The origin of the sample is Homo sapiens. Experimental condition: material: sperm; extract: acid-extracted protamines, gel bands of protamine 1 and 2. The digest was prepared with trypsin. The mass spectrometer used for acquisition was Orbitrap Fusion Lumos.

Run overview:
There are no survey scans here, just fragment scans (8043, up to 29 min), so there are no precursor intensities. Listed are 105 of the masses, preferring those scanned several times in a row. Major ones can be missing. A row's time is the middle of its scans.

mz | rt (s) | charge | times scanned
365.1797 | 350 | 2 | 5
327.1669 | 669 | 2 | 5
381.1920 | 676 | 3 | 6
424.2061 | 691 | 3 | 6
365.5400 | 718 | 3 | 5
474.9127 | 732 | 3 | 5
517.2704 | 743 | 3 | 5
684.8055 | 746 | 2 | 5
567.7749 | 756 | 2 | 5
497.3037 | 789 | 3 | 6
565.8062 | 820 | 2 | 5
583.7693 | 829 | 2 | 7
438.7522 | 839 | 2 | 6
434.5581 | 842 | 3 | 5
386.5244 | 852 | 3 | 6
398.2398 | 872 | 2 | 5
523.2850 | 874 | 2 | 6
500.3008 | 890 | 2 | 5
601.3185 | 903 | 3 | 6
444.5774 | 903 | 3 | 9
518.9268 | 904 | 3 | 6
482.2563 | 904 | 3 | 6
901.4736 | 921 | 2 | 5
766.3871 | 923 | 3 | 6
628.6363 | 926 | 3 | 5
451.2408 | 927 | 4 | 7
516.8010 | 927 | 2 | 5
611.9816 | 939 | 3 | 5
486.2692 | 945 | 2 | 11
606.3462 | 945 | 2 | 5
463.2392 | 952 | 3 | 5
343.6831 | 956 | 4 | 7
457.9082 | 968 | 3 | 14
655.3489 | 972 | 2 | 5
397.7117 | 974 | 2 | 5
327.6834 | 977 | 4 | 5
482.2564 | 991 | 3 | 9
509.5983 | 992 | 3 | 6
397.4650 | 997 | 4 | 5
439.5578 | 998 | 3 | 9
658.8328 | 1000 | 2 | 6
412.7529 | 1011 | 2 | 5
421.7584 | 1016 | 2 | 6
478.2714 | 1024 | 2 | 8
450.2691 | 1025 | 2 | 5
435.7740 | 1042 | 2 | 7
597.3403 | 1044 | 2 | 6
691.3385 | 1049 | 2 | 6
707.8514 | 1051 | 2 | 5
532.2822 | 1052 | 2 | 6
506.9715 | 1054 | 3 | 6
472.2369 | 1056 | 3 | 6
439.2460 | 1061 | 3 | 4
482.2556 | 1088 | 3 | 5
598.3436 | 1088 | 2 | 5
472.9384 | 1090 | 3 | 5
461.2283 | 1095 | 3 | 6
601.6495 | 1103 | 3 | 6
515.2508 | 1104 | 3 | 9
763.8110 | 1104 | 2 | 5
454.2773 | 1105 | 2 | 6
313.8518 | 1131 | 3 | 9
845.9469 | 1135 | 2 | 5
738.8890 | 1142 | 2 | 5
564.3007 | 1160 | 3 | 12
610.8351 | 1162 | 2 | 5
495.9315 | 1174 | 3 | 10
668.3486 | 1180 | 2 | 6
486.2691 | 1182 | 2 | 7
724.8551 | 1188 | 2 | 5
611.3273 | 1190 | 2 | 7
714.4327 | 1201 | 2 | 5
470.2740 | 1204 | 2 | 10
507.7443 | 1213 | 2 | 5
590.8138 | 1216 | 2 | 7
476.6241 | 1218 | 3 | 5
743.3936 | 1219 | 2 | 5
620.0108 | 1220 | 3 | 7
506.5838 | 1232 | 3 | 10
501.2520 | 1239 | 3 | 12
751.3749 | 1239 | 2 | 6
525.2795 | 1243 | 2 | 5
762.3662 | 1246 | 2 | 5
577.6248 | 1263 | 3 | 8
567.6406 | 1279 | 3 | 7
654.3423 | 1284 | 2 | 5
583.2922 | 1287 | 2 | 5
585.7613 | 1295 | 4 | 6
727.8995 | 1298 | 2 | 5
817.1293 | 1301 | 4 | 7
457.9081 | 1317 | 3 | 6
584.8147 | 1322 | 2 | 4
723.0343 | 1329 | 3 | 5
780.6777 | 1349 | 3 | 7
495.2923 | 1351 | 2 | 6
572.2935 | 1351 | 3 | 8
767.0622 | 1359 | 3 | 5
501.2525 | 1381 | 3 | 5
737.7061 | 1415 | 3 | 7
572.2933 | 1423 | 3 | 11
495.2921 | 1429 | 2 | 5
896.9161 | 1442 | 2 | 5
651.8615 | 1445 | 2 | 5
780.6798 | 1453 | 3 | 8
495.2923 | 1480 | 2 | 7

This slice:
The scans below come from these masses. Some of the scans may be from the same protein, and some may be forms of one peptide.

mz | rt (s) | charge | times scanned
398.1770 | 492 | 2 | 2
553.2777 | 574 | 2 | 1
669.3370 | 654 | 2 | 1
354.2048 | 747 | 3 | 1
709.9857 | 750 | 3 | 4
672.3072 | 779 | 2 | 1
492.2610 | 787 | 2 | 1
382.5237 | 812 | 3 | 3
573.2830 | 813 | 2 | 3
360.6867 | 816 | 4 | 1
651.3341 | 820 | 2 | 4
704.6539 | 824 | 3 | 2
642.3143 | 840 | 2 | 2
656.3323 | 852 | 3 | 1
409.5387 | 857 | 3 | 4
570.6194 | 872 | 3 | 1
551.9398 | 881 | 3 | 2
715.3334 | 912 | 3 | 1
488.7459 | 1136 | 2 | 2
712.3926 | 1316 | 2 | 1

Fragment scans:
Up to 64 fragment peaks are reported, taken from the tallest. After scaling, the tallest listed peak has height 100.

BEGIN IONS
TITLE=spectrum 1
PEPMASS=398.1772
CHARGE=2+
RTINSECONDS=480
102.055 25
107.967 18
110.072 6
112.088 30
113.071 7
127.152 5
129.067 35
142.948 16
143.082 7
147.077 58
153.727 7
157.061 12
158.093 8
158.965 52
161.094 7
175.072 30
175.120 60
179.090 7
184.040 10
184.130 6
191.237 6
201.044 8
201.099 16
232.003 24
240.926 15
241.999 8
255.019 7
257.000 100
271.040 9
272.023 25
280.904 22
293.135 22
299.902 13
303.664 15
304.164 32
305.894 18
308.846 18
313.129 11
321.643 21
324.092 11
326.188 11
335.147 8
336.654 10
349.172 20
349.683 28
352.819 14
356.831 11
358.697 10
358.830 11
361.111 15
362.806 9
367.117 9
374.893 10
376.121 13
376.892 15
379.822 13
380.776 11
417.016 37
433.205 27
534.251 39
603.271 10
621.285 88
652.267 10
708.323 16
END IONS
Rank 1: SSSTEER (confidence 99%)
From: Semenogelin-1 (SEMG1, P04279) (or a close relative)
Fragment matches:
imm E: 102.055
imm R-NH3: 112.088
a_2: 147.077
b_2-H2O: 157.061
y_1-NH3: 158.093
b_2: 175.072
y_1: 175.120
y_2: 304.164
y_3: 433.205
y_4: 534.251
y_5-H2O: 603.271
y_5: 621.285
y_6: 708.323

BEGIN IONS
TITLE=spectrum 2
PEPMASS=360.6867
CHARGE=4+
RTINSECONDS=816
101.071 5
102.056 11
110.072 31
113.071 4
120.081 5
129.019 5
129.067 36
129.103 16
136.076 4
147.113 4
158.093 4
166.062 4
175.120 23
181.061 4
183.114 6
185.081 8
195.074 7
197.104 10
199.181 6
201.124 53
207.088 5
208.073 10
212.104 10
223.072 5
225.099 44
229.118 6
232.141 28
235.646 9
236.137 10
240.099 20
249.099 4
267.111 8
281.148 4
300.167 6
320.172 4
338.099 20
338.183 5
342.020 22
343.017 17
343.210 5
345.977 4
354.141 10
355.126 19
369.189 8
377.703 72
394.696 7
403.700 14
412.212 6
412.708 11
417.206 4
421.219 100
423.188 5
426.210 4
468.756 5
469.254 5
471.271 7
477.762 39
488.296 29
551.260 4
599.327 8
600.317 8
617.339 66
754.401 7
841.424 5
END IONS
Rank 1: EQDLLSHEQKGR (confidence 99%)
From: Semenogelin-1 (SEMG1, P04279)
Fragment matches:
imm Q: 101.071
a_1: 102.056
imm H: 110.072
y_1-NH3: 158.093
y_1: 175.120
int(LS-H2O): 183.114
int(SH-CO): 197.104
int(LS): 201.124
int(SH-H2O): 207.088
int(SH): 225.099
int(DL): 229.118
y_2: 232.141
y_4-NH3++: 236.137
b_2-H2O: 240.099
int(HE-H2O): 249.099
int(HE): 267.111
y_7+++: 281.148
y_5-H2O++: 300.167
int(LSH-H2O): 320.172
int(LSH): 338.183
y_3-NH3: 343.210
int(SHE): 354.141
b_3-H2O: 355.126
y_6-NH3++: 369.189
y_6++: 377.703
y_7-H2O++: 412.212
y_7-NH3++: 412.708
y_7++: 421.219
y_8-H2O++: 468.756
y_8-H2O++ isotope: 469.254
y_4-NH3: 471.271
y_8++: 477.762
y_4: 488.296
y_5-H2O: 599.327
y_5-NH3: 600.317
y_5: 617.339
y_6: 754.401
y_7: 841.424

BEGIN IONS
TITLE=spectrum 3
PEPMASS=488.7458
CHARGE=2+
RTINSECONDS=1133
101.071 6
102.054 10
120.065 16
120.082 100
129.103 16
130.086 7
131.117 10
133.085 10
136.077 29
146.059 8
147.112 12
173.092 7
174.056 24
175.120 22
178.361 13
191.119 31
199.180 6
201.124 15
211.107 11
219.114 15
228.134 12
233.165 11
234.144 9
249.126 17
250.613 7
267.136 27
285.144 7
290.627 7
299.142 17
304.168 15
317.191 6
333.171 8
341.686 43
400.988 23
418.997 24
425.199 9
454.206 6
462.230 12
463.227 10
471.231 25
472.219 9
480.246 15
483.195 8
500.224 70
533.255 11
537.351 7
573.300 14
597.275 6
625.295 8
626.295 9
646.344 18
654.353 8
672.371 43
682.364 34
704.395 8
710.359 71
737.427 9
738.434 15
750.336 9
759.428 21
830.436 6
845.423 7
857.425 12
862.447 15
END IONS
Rank 1: NDRNPLFT (confidence 95%)
From: Semenogelin-1 (SEMG1, P04279)
Fragment matches:
y_1-H2O: 102.054
y_1: 120.065
imm F: 120.082
y_2-H2O: 249.126
b_4++: 250.613
y_2: 267.136
b_5-NH3++: 290.627
b_5++: 299.142
b_4-NH3: 483.195
b_4: 500.224
y_5-H2O: 573.300
b_5: 597.275
a_6: 682.364
b_6: 710.359
y_7-NH3: 845.423
b_7: 857.425
y_7: 862.447

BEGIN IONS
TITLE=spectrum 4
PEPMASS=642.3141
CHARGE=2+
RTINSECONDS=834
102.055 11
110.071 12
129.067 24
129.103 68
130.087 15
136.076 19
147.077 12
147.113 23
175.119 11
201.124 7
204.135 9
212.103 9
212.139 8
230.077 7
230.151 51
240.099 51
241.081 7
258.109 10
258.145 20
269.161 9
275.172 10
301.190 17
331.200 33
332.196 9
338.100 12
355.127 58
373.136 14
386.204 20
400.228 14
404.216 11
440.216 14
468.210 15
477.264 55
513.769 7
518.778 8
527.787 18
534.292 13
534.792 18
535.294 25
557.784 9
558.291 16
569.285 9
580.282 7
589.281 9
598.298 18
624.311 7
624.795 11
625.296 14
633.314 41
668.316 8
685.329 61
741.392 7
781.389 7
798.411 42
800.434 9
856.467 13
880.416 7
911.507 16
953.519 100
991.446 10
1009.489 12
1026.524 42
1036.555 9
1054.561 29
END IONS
Rank 1: EQDLLSH(+57.02)EQK (confidence 90%)
From: Semenogelin-1 (SEMG1, P04279)
Fragment matches:
a_1: 102.055
imm H: 110.071
y_1-H2O: 129.103
y_1-NH3: 130.087
y_1: 147.113
int(LS): 201.124
b_2-H2O: 240.099
b_2-NH3: 241.081
b_2: 258.109
y_2-NH3: 258.145
y_2: 275.172
b_3-H2O: 355.127
b_3: 373.136
y_3-H2O: 386.204
y_3: 404.216
b_4-H2O: 468.210
y_8++: 513.769
y_9-NH3++: 569.285
y_4-H2O: 580.282
y_4: 598.298
prec-H2O++: 633.314
y_5: 685.329
y_6-NH3: 781.389
y_6: 798.411
b_7: 880.416
y_7: 911.507
b_8-H2O: 991.446
y_8-NH3: 1009.489
y_8: 1026.524

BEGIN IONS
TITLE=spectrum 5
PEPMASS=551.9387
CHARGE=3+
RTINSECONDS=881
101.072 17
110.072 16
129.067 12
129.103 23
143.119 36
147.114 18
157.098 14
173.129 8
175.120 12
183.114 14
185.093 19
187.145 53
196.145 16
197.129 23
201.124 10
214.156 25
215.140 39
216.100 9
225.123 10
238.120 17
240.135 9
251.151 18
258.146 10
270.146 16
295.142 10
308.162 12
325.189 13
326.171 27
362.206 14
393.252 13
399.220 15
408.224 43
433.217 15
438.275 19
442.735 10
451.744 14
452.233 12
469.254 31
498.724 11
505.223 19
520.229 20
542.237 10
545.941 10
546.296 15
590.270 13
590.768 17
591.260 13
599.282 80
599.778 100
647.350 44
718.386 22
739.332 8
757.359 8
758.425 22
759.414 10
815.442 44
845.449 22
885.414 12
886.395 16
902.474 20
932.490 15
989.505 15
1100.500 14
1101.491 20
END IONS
Rank 1: QITIPSQEQ(+0.98)EHSQK (confidence 75%)
From: Semenogelin-1 (SEMG1, P04279), if the peptide is right
Fragment matches:
a_1: 101.072
imm H: 110.072
y_1-H2O: 129.103
y_1: 147.114
a_2: 214.156
b_2-NH3: 225.123
y_2-NH3: 258.146
b_3-H2O: 325.189
b_3-NH3: 326.171
y_3: 362.206
b_4-H2O: 438.275
y_8-H2O++: 498.724
y_9-H2O++: 542.237
prec-H2O+++: 545.941
y_10-H2O++: 590.768
y_10-NH3++: 591.260
y_10++: 599.778
y_6-H2O: 739.332
y_6: 757.359
y_7: 886.395
y_9: 1101.491

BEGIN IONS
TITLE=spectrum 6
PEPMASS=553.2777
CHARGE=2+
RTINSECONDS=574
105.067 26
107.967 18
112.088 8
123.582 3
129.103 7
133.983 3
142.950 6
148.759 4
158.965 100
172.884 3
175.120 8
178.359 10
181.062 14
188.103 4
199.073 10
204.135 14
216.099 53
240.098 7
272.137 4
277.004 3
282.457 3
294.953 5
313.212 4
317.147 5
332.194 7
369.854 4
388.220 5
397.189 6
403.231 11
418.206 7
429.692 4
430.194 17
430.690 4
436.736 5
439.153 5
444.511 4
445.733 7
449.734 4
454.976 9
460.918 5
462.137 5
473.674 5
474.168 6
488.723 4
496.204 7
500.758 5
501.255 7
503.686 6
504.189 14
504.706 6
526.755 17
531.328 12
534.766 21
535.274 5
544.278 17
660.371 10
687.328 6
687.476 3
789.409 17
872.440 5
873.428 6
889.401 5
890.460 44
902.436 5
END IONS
Rank 1: SQTEEKAQGK (confidence 99%)
From: Semenogelin-1 (SEMG1, P04279)
Fragment matches:
y_1-H2O: 129.103
a_2: 188.103
b_2-NH3: 199.073
y_2: 204.135
b_2: 216.099
b_3: 317.147
y_3: 332.194
y_4: 403.231
y_8++: 445.733
y_9-H2O++: 500.758
y_9-NH3++: 501.255
y_5: 531.328
prec-H2O++: 544.278
y_6: 660.371
y_7: 789.409
y_8-NH3: 873.428
y_8: 890.460

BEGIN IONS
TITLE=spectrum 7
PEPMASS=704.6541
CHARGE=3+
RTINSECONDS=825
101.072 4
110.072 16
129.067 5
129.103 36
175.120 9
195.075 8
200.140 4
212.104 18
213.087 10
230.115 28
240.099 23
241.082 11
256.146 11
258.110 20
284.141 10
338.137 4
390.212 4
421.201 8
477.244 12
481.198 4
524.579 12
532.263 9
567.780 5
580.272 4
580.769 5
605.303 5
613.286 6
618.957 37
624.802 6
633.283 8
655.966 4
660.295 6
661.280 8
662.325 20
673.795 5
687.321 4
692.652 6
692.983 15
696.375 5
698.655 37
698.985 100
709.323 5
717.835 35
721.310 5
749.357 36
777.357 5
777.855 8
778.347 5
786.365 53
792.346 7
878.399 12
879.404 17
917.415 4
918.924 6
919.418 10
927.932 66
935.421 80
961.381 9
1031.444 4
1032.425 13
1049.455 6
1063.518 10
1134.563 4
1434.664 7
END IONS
Rank 1: QEPWHGENAKGESGQSTNR (confidence 99%)
From: Semenogelin-1 (SEMG1, P04279)
Fragment matches:
a_1: 101.072
imm H: 110.072
y_1: 175.120
int(AK): 200.140
a_2: 230.115
b_2-H2O: 240.099
b_2-NH3: 241.082
int(PW-CO): 256.146
b_2: 258.110
int(PW): 284.141
b_3-NH3: 338.137
y_3: 390.212
int(PWH): 421.201
y_4: 477.244
b_8-NH3++: 481.198
y_10++: 532.263
y_11++: 567.780
b_10-H2O++: 580.272
b_10-H2O++ isotope: 580.769
y_5: 605.303
y_17+++: 618.957
y_12++: 624.802
b_5-H2O: 660.295
b_5-NH3: 661.280
y_6: 662.325
b_12-NH3++: 673.795
prec-H2O+++: 698.655
prec-NH3+++: 698.985
y_14-NH3++: 709.323
y_14++: 717.835
int(PWHGEN): 721.310
y_7: 749.357
y_15-H2O++: 777.357
y_15-NH3++: 777.855
y_15++: 786.365
y_8: 878.399
y_16++: 879.404
y_9-H2O: 917.415
y_17-H2O++: 918.924
y_17-NH3++: 919.418
y_17++: 927.932
y_9: 935.421
b_8-NH3: 961.381
b_9-H2O: 1031.444
b_9-NH3: 1032.425
b_9: 1049.455
y_10: 1063.518
y_11: 1134.563
y_14: 1434.664

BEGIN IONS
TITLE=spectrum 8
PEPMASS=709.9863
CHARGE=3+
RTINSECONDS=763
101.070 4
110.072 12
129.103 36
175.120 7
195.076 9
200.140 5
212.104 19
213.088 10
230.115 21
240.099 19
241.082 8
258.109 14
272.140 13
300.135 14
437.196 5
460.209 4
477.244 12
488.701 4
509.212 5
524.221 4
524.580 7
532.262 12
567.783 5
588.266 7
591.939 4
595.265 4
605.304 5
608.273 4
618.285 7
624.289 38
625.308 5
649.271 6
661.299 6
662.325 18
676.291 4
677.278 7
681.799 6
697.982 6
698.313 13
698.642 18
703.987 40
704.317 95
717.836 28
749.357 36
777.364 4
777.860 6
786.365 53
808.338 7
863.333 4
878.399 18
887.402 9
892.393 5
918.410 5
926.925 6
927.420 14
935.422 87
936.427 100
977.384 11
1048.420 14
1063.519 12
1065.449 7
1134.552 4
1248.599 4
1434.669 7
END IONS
Against scan 7, the neutral mass is about 16.00 Da heavier. The peaks in common include that scan's y_9, y_10, y_10++, y_11, y_11++, y_14, y_14++ and y_15++. Moved by the same mass, divided by the ion's charge: that scan's b_9 to 1065.449, y_16++ to 887.402, y_17+++ to 624.289.
Rank 1: QEPW(+15.99)HGENAKGESGQSTNR (confidence 90%)
From: Semenogelin-1 (SEMG1, P04279)
Fragment matches:
a_1: 101.070
imm H: 110.072
y_1: 175.120
int(AK): 200.140
a_2: 230.115
b_2-H2O: 240.099
b_2-NH3: 241.082
b_2: 258.109
y_2-NH3: 272.140
int(PW(+15.99)): 300.135
int(PW(+15.99)H): 437.196
y_4: 477.244
b_8-H2O++: 488.701
b_9-H2O++: 524.221
y_10++: 532.262
y_11++: 567.783
y_16+++: 591.939
y_5: 605.304
y_17+++: 624.289
y_6: 662.325
b_5-H2O: 676.291
b_12-NH3++: 681.799
prec-H2O+++: 703.987
prec-NH3+++: 704.317
y_14++: 717.836
y_7: 749.357
y_15-H2O++: 777.364
y_15-H2O++ isotope: 777.860
y_15++: 786.365
b_7-NH3: 863.333
y_8: 878.399
y_16++: 887.402
y_17-H2O++: 926.925
y_17-NH3++: 927.420
y_9: 935.422
y_9 isotope: 936.427
b_8-NH3: 977.384
b_9-NH3: 1048.420
y_10: 1063.519
b_9: 1065.449
y_11: 1134.552
y_12: 1248.599
y_14: 1434.669

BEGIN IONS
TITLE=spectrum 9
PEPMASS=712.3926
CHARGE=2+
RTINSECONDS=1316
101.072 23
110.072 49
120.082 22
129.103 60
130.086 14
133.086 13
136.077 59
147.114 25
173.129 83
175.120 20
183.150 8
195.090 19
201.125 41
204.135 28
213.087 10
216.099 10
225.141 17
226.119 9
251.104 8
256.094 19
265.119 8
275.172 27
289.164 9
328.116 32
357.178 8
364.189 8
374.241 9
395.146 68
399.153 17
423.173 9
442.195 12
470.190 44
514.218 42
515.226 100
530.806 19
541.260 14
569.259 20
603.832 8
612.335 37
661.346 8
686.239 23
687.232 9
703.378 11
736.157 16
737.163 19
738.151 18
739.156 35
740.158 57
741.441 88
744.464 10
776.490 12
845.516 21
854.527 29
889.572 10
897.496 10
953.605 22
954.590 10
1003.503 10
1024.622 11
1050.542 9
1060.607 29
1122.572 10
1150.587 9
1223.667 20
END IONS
Rank 1: SIYSQTEKLVAGK (confidence 99%)
From: Semenogelin-1 (SEMG1, P04279)
Fragment matches:
imm Q: 101.072
y_1-H2O: 129.103
y_1-NH3: 130.086
imm Y: 136.077
y_1: 147.114
a_2: 173.129
b_2: 201.125
y_2: 204.135
y_3: 275.172
b_3: 364.189
y_4: 374.241
y_10++: 530.806
y_11++: 612.335
y_7: 744.464
y_8: 845.516
b_9: 1050.542
y_10: 1060.607
y_11: 1223.667

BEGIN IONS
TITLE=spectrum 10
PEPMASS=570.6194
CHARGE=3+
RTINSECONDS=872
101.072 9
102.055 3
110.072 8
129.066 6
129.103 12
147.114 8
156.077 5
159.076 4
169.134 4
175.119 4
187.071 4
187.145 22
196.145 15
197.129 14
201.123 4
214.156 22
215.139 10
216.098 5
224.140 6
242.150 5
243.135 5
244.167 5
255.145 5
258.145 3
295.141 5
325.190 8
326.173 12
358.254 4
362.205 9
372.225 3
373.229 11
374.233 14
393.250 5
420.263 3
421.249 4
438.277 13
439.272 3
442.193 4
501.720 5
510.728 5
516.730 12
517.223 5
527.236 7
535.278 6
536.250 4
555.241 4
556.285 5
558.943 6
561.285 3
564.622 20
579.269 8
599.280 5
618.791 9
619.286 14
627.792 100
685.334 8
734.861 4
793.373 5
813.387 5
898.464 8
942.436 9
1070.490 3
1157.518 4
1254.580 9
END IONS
Rank 1: QITIPSQEQEH(+57.02)SQK (confidence 85%)
From: Semenogelin-1 (SEMG1, P04279)
Fragment matches:
a_1: 101.072
imm E: 102.055
imm H: 110.072
y_1-H2O: 129.103
y_1: 147.114
int(IT-CO): 187.145
int(IT-H2O): 197.129
a_2: 214.156
int(IT): 215.139
int(SQ): 216.098
b_2-H2O: 224.140
b_2: 242.150
y_2-NH3: 258.145
b_3-H2O: 325.190
b_3-NH3: 326.173
y_3: 362.205
b_4-H2O: 438.277
int(PSQE): 442.193
y_8-NH3++: 527.236
y_4: 556.285
prec-H2O+++: 564.622
y_9++: 579.269
y_10-H2O++: 618.791
y_10-NH3++: 619.286
y_10++: 627.792
y_5: 685.334
y_12++: 734.861
y_6: 813.387
y_7: 942.436
y_8: 1070.490
y_9: 1157.518
y_10: 1254.580

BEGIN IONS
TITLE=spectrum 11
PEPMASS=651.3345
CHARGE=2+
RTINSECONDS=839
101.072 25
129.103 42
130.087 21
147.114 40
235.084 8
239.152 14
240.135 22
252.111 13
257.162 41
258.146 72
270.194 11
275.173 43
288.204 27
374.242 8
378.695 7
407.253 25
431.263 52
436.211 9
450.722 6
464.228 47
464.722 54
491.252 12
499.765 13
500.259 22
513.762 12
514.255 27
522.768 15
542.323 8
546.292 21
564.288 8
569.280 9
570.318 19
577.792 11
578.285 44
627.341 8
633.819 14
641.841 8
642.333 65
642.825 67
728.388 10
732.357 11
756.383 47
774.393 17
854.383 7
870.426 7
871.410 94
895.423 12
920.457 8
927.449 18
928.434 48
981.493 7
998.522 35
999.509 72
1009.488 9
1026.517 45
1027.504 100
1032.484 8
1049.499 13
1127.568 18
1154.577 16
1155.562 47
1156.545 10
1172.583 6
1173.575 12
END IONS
Rank 1: RLHYGEN(+0.98)GVQK (confidence 99%)
From: Semenogelin-1 (SEMG1, P04279)
Fragment matches:
imm Q: 101.072
y_1-H2O: 129.103
y_1-NH3: 130.087
y_1: 147.114
y_2-H2O: 257.162
y_2-NH3: 258.146
b_2: 270.194
y_2: 275.173
y_3: 374.242
b_6++: 378.695
b_3: 407.253
y_4: 431.263
b_7++: 436.211
b_8++: 464.722
b_9++: 514.255
a_4: 542.323
y_5: 546.292
b_10-H2O++: 569.280
b_4: 570.318
b_10++: 578.285
b_5: 627.341
prec-H2O++: 642.333
prec-NH3++: 642.825
a_6: 728.388
y_7: 732.357
b_6: 756.383
b_7-NH3: 854.383
b_7: 871.410
y_8: 895.423
b_8: 928.434
a_9: 999.509
b_9-H2O: 1009.488
b_9: 1027.504
y_9: 1032.484
a_10: 1127.568
b_10: 1155.562

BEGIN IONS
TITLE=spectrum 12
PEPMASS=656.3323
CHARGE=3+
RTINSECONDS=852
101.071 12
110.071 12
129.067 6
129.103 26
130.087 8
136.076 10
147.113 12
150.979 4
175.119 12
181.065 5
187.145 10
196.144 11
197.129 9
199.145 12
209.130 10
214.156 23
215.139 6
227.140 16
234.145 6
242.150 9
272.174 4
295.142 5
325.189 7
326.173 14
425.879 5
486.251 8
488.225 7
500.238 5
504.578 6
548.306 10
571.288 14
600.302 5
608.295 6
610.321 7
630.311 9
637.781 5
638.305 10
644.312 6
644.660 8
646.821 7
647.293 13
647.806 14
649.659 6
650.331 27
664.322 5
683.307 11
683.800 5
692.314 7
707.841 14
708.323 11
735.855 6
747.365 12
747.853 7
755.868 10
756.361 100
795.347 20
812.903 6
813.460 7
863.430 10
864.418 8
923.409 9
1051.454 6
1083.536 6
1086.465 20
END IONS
Rank 1: QITIPSQEQEHSQKAN(+0.98)K (confidence 25%); alternatively QITIPSQEQ(+0.98)EHSQKANK (confidence 25%); alternatively QITIPSQ(+0.98)EQEHSQKANK (confidence 25%); alternatively QITIPSQEQEHSQ(+0.98)KANK (confidence 15%)
From: Semenogelin-1 (SEMG1, P04279)
Fragment matches (best match):
a_1: 101.071
imm H: 110.071
y_1-H2O: 129.103
y_1-NH3: 130.087
y_1: 147.113
a_2: 214.156
b_2: 242.150
b_3-H2O: 325.189
b_3-NH3: 326.173
prec-H2O+++: 650.331
y_11++: 664.322
y_12++: 707.841
y_13-H2O++: 747.365
y_13-NH3++: 747.853
y_13++: 756.361
y_14++: 812.903
y_15++: 863.430

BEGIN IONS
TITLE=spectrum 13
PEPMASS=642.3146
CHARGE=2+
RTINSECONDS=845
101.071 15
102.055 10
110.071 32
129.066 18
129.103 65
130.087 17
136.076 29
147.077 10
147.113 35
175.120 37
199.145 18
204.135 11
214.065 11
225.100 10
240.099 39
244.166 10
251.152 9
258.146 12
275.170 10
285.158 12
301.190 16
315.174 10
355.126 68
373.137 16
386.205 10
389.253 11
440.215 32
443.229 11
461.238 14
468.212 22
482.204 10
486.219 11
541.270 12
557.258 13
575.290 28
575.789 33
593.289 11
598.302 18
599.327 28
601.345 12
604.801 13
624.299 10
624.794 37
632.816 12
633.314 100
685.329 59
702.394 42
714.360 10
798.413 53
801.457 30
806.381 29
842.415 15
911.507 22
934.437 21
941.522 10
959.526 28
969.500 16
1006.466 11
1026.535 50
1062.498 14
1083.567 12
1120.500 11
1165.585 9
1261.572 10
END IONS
Same precursor as scan 4 and at about the same time. A modification may sit on another residue here, which would move the fragments between the two sites. Recurring here: scan 4's b_3, y_1, y_2, y_4, y_5, y_6, y_7 and y_8.
Rank 1: EQDLLSHE(+57.02)QK (confidence 70%)
From: Semenogelin-1 (SEMG1, P04279), if the peptide is right
Fragment matches:
imm Q: 101.071
a_1: 102.055
imm H: 110.071
y_1-H2O: 129.103
y_1-NH3: 130.087
y_1: 147.113
int(SH): 225.100
b_2-H2O: 240.099
y_2-NH3: 258.146
y_2: 275.170
b_3-H2O: 355.126
b_3: 373.137
y_3-H2O: 443.229
y_3: 461.238
b_4-H2O: 468.212
b_4: 486.219
y_4: 598.302
prec-H2O++: 633.314
y_5: 685.329
y_6: 798.413
b_7-NH3: 806.381
y_7: 911.507
y_8: 1026.535
b_9-NH3: 1120.500

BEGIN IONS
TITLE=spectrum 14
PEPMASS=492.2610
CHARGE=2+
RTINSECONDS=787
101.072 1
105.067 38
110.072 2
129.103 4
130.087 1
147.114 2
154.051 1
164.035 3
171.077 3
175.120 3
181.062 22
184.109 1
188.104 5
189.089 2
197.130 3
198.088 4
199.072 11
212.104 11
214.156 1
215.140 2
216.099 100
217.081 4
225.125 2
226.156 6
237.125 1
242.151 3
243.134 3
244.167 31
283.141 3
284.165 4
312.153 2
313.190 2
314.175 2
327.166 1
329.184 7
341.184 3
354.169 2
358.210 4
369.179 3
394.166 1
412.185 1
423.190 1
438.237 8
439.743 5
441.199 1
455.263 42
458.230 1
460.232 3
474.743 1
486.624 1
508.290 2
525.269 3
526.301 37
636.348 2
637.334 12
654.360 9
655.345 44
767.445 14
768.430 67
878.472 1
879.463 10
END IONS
Rank 1: SQIQ(+0.98)APNPK (confidence 99%)
From: Semenogelin-1 (SEMG1, P04279)
Fragment matches:
imm Q: 101.072
y_1-H2O: 129.103
y_1-NH3: 130.087
y_1: 147.114
int(PN-CO): 184.109
a_2: 188.104
b_2-H2O: 198.088
b_2-NH3: 199.072
int(PN): 212.104
int(QI-CO): 214.156
int(IQ(+0.98)-CO): 215.140
b_2: 216.099
y_2-H2O: 226.156
int(QI): 242.151
int(IQ(+0.98)): 243.134
y_2: 244.167
int(APN): 283.141
int(IQ(+0.98)A): 314.175
b_3: 329.184
y_3-NH3: 341.184
y_3: 358.210
int(Q(+0.98)APN): 412.185
y_4-NH3: 438.237
b_4-NH3: 441.199
y_4: 455.263
b_4: 458.230
y_5: 526.301
y_6: 655.345
y_7: 768.430
y_8-NH3: 879.463

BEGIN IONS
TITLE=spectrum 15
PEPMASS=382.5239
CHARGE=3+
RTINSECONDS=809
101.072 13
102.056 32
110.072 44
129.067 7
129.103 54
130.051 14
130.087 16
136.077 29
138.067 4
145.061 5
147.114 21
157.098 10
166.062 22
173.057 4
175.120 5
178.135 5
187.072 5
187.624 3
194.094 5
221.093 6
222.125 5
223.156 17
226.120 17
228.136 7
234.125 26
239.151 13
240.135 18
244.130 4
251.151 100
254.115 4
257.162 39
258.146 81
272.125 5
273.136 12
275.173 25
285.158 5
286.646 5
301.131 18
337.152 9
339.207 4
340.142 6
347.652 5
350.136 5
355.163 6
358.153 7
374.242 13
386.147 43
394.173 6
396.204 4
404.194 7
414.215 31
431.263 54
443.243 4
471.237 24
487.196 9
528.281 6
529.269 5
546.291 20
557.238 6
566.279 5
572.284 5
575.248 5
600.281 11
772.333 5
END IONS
Against scan 11, this peptide measures about 156.10 Da lighter. The peaks in common include that scan's y_1, y_2, y_3, y_4 and y_5. Shifted by that mass: scan 11's b_3 to 251.151 (b_2 here), b_4 to 414.215 (b_3 here), b_5 to 471.237 (b_4 here), b_6 to 600.281 (b_5 here), b_8 to 772.333 (b_7 here).
Rank 1: LHYGEN(+0.98)GVQK (confidence 99%)
From: Semenogelin-1 (SEMG1, P04279)
Fragment matches:
imm Q: 101.072
imm E: 102.056
imm H: 110.072
y_1-H2O: 129.103
y_1-NH3: 130.087
imm Y: 136.077
int(N(+0.98)G-CO): 145.061
y_1: 147.114
int(GV): 157.098
int(N(+0.98)G): 173.057
int(GE): 187.072
y_3++: 187.624
int(YG): 221.093
a_2: 223.156
int(VQ): 228.136
b_2: 251.151
y_2-H2O: 257.162
y_2-NH3: 258.146
int(N(+0.98)GV): 272.125
int(HY-CO): 273.136
y_2: 275.173
int(GVQ): 285.158
int(HY): 301.131
int(YGE): 350.136
int(HYG): 358.153
y_3: 374.242
b_3-H2O: 396.204
b_3: 414.215
y_4: 431.263
a_4: 443.243
b_4: 471.237
int(HYGE): 487.196
y_5-NH3: 529.269
y_5: 546.291
a_5: 572.284
b_5: 600.281
b_7: 772.333

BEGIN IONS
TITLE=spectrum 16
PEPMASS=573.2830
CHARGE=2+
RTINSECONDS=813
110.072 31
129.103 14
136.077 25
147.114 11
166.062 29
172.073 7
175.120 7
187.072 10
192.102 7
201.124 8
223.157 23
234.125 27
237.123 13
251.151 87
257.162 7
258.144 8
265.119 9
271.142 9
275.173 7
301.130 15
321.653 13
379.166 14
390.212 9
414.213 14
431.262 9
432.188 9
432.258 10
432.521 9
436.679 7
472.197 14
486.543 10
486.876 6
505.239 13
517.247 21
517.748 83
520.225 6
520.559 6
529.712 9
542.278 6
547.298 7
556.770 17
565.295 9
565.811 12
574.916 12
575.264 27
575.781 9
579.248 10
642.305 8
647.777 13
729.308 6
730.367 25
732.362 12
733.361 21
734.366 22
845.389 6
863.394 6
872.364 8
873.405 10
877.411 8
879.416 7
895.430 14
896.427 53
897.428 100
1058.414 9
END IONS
The same neutral mass as scan 15, in a different charge state and at about the same time. Recurring here: that scan's b_2, b_3, y_1, y_2 and y_4.
Rank 1: LHYGEN(+0.98)GVQK (confidence 95%)
From: Semenogelin-1 (SEMG1, P04279)
Fragment matches:
imm H: 110.072
y_1-H2O: 129.103
imm Y: 136.077
y_1: 147.114
a_2: 223.157
b_2: 251.151
y_2-H2O: 257.162
y_2-NH3: 258.144
y_2: 275.173
b_3: 414.213
y_4: 431.262
y_7: 732.362
y_8-H2O: 877.411
y_8: 895.430

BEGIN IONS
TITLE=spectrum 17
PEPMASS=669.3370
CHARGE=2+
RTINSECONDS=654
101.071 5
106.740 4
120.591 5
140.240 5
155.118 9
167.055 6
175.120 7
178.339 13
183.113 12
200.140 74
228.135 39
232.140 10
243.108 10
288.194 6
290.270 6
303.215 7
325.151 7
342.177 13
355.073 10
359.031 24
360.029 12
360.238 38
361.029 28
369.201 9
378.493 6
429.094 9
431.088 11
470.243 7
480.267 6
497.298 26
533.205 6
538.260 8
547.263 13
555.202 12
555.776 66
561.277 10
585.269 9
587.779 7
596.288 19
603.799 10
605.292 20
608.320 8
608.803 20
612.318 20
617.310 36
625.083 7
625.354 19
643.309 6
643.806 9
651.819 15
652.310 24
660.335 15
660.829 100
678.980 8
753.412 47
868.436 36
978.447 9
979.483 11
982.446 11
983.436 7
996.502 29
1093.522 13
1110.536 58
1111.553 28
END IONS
Rank 1: NLNQDQQHGRK (confidence 99%)
From: Semenogelin-1 (SEMG1, P04279)
Fragment matches:
imm Q: 101.071
a_2: 200.140
b_2: 228.135
int(NQ): 243.108
y_2: 303.215
b_3-NH3: 325.151
b_3: 342.177
y_3: 360.238
b_4: 470.243
y_4-NH3: 480.267
y_4: 497.298
y_9-NH3++: 547.263
y_9++: 555.776
b_5: 585.269
b_10-NH3++: 587.779
b_10++: 596.288
y_10-NH3++: 603.799
y_5-NH3: 608.320
y_10++: 612.318
y_5: 625.354
prec-H2O++: 660.335
prec-NH3++: 660.829
y_6: 753.412
y_7: 868.436
b_8: 978.447
y_8-NH3: 979.483
y_8: 996.502
y_9-NH3: 1093.522
y_9: 1110.536

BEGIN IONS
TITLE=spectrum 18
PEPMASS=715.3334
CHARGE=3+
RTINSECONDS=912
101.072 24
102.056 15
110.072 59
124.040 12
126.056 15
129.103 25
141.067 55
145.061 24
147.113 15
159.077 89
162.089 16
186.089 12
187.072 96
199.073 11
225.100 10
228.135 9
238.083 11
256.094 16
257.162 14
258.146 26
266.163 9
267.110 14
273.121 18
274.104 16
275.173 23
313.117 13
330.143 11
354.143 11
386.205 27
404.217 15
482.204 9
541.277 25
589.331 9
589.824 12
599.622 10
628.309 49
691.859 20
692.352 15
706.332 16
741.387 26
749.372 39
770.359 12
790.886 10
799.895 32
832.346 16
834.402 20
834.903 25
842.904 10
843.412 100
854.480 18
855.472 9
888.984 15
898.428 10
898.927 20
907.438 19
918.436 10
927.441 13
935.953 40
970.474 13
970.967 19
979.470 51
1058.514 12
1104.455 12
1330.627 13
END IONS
Compared with scan 4, the neutral mass is about 860.36 Da heavier. Shared peaks include scan 4's y_1, y_2 and y_3.
Rank 1: GESGQSTN(+0.98)REQDLLSHEQK (confidence 75%); alternatively GESGQSTNREQ(+0.98)DLLSHEQK (confidence 20%)
From: Semenogelin-1 (SEMG1, P04279)
Fragment matches (best match):
imm Q: 101.072
imm E: 102.056
imm H: 110.072
y_1-H2O: 129.103
int(SG): 145.061
y_1: 147.113
a_2: 159.077
int(GQ): 186.089
b_2: 187.072
int(SH): 225.100
b_3-H2O: 256.094
y_2-H2O: 257.162
y_2-NH3: 258.146
int(HE): 267.110
int(SGQ): 273.121
b_3: 274.104
y_2: 275.173
b_4-H2O: 313.117
int(SHE): 354.143
y_3-H2O: 386.205
y_3: 404.217
int(SHEQ): 482.204
y_4: 541.277
y_5: 628.309
y_11++: 691.859
y_6: 741.387
y_12++: 749.372
y_13-H2O++: 790.886
y_13++: 799.895
y_14-H2O++: 834.402
y_14-NH3++: 834.903
y_14++: 843.412
y_7: 854.480
y_15-NH3++: 898.927
y_15++: 907.438
y_16-NH3++: 927.441
y_16++: 935.953
y_17++: 979.470

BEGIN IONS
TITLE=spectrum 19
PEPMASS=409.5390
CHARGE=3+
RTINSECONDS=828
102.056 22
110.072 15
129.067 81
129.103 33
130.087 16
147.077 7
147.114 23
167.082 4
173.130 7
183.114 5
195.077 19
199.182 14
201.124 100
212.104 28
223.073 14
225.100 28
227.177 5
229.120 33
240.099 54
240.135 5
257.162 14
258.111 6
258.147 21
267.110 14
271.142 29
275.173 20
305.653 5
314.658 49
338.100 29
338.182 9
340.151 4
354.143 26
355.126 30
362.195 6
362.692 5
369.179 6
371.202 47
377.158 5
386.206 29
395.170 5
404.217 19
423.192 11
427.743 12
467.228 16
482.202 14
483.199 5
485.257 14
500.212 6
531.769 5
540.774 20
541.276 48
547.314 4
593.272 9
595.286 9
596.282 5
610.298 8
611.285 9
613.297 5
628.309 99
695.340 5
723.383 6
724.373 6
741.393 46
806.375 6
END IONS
Relative to scan 4, this peptide measures about 57.02 Da lighter. Recurring here: that scan's b_2, y_1, y_2 and y_3. Shifted by that mass, divided by the ion's charge: scan 4's y_4 to 541.276, y_5 to 628.309, y_6 to 741.393, y_8++ to 485.257.
Rank 1: EQDLLSHEQK (confidence 99%)
From: Semenogelin-1 (SEMG1, P04279)
Fragment matches:
a_1: 102.056
imm H: 110.072
y_1-H2O: 129.103
y_1-NH3: 130.087
y_1: 147.114
int(LS-CO): 173.130
int(LS-H2O): 183.114
int(LL-CO): 199.182
int(LS): 201.124
int(SH): 225.100
int(LL): 227.177
int(DL): 229.120
b_2-H2O: 240.099
y_2-H2O: 257.162
b_2: 258.111
y_2-NH3: 258.147
int(HE): 267.110
y_4++: 271.142
y_2: 275.173
y_5-H2O++: 305.653
y_5++: 314.658
int(LSH): 338.182
int(SHE): 354.143
b_3-H2O: 355.126
y_6-H2O++: 362.195
y_6++: 371.202
int(HEQ-H2O): 377.158
y_3-H2O: 386.206
int(HEQ): 395.170
y_3: 404.217
y_7++: 427.743
int(LSHE): 467.228
int(SHEQ): 482.202
y_8++: 485.257
y_9-NH3++: 540.774
y_4: 541.276
y_5-H2O: 610.298
y_5-NH3: 611.285
y_5: 628.309
y_6-H2O: 723.383
y_6-NH3: 724.373
y_6: 741.393
b_7-NH3: 806.375

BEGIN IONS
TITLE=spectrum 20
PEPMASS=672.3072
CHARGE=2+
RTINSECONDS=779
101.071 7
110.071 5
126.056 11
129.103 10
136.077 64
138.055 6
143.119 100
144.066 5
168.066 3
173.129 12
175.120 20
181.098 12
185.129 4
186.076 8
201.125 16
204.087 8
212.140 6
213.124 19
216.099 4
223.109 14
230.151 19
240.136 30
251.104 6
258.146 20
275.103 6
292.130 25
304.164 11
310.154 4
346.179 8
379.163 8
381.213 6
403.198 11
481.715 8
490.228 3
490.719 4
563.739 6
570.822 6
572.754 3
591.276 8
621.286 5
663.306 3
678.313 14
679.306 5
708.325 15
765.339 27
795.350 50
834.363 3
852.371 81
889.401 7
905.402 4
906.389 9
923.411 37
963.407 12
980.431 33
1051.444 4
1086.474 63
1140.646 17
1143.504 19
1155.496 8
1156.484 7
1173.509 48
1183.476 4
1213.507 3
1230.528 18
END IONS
Rank 1: ISYQSSSTE(+57.02)ER (confidence 70%)
From: Semenogelin-1 (SEMG1, P04279) (or a close relative), if the peptide is right
Fragment matches:
imm Q: 101.071
imm Y: 136.077
a_2: 173.129
y_1: 175.120
b_2: 201.125
y_2: 304.164
b_3-H2O: 346.179
int(SYQ): 379.163
y_8-H2O++: 481.715
y_3: 490.228
y_8++: 490.719
y_9-NH3++: 563.739
y_4: 591.276
prec-H2O++: 663.306
y_5: 678.313
y_6: 765.339
y_7-H2O: 834.363
y_7: 852.371
y_8-NH3: 963.407
y_8: 980.431
y_9: 1143.504
y_10-NH3: 1213.507
y_10: 1230.528

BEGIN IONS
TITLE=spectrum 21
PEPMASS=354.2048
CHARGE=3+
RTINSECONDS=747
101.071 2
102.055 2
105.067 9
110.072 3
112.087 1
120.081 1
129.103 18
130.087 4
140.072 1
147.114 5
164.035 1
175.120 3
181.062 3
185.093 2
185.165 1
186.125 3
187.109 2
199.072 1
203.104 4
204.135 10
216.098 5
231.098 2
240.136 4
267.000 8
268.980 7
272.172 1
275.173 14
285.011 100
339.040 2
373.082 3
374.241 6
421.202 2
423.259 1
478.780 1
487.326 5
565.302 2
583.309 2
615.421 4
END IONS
Against scan 9, this peptide measures about 363.18 Da lighter. The peaks in common include that scan's y_1, y_2, y_3 and y_4.
Rank 1: SQTEKLVAGK (confidence 99%)
From: Semenogelin-1 (SEMG1, P04279)
Fragment matches:
imm Q: 101.071
imm E: 102.055
y_1-H2O: 129.103
y_1-NH3: 130.087
y_1: 147.114
y_2-H2O: 186.125
y_2-NH3: 187.109
b_2-NH3: 199.072
y_2: 204.135
b_2: 216.098
y_3: 275.173
y_4: 374.241
y_8++: 423.259
y_9-NH3++: 478.780
y_5: 487.326
y_6: 615.421

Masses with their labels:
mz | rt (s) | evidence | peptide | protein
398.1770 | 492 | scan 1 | SSSTEER | SEMG1 (or a close relative)
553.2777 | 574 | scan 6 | SQTEEKAQGK | SEMG1
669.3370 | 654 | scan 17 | NLNQDQQHGRK | SEMG1
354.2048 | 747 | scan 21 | SQTEKLVAGK | SEMG1
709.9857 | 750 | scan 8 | QEPW(+15.99)HGENAKGESGQSTNR | SEMG1
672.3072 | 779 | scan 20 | ISYQSSSTE(+57.02)ER (uncertain) | SEMG1 (or a close relative), if the peptide is right
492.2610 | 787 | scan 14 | SQIQ(+0.98)APNPK | SEMG1
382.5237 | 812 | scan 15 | LHYGEN(+0.98)GVQK | SEMG1
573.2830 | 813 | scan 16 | LHYGEN(+0.98)GVQK | SEMG1
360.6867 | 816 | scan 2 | EQDLLSHEQKGR | SEMG1
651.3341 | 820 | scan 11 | RLHYGEN(+0.98)GVQK | SEMG1
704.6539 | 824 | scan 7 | QEPWHGENAKGESGQSTNR | SEMG1
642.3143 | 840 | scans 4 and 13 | EQDLLSH(+57.02)EQK | SEMG1
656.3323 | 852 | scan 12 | QITIPSQEQEHSQKAN(+0.98)K (site uncertain) | SEMG1
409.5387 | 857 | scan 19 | EQDLLSHEQK | SEMG1
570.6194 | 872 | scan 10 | QITIPSQEQEH(+57.02)SQK | SEMG1
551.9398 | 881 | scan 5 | QITIPSQEQ(+0.98)EHSQK (uncertain) | SEMG1, if the peptide is right
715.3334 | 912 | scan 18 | GESGQSTN(+0.98)REQDLLSHEQK (site uncertain) | SEMG1
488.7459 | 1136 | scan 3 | NDRNPLFT | SEMG1
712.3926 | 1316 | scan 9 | SIYSQTEKLVAGK | SEMG1

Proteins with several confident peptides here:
- Scans 1, 2, 3, 4, 6, 7, 8, 9, 10, 11, 12, 14, 15, 16, 17, 18, 19 and 21: 15 peptides of Semenogelin-1 (SEMG1, P04279). These scans cover residues 272-282, 290-307, 316-325, 329-345, 373-425 and 455-462 of its 462 residues. 1 of the peptides could also come from a close relative. Scans 5, 13 and 20 may belong here too.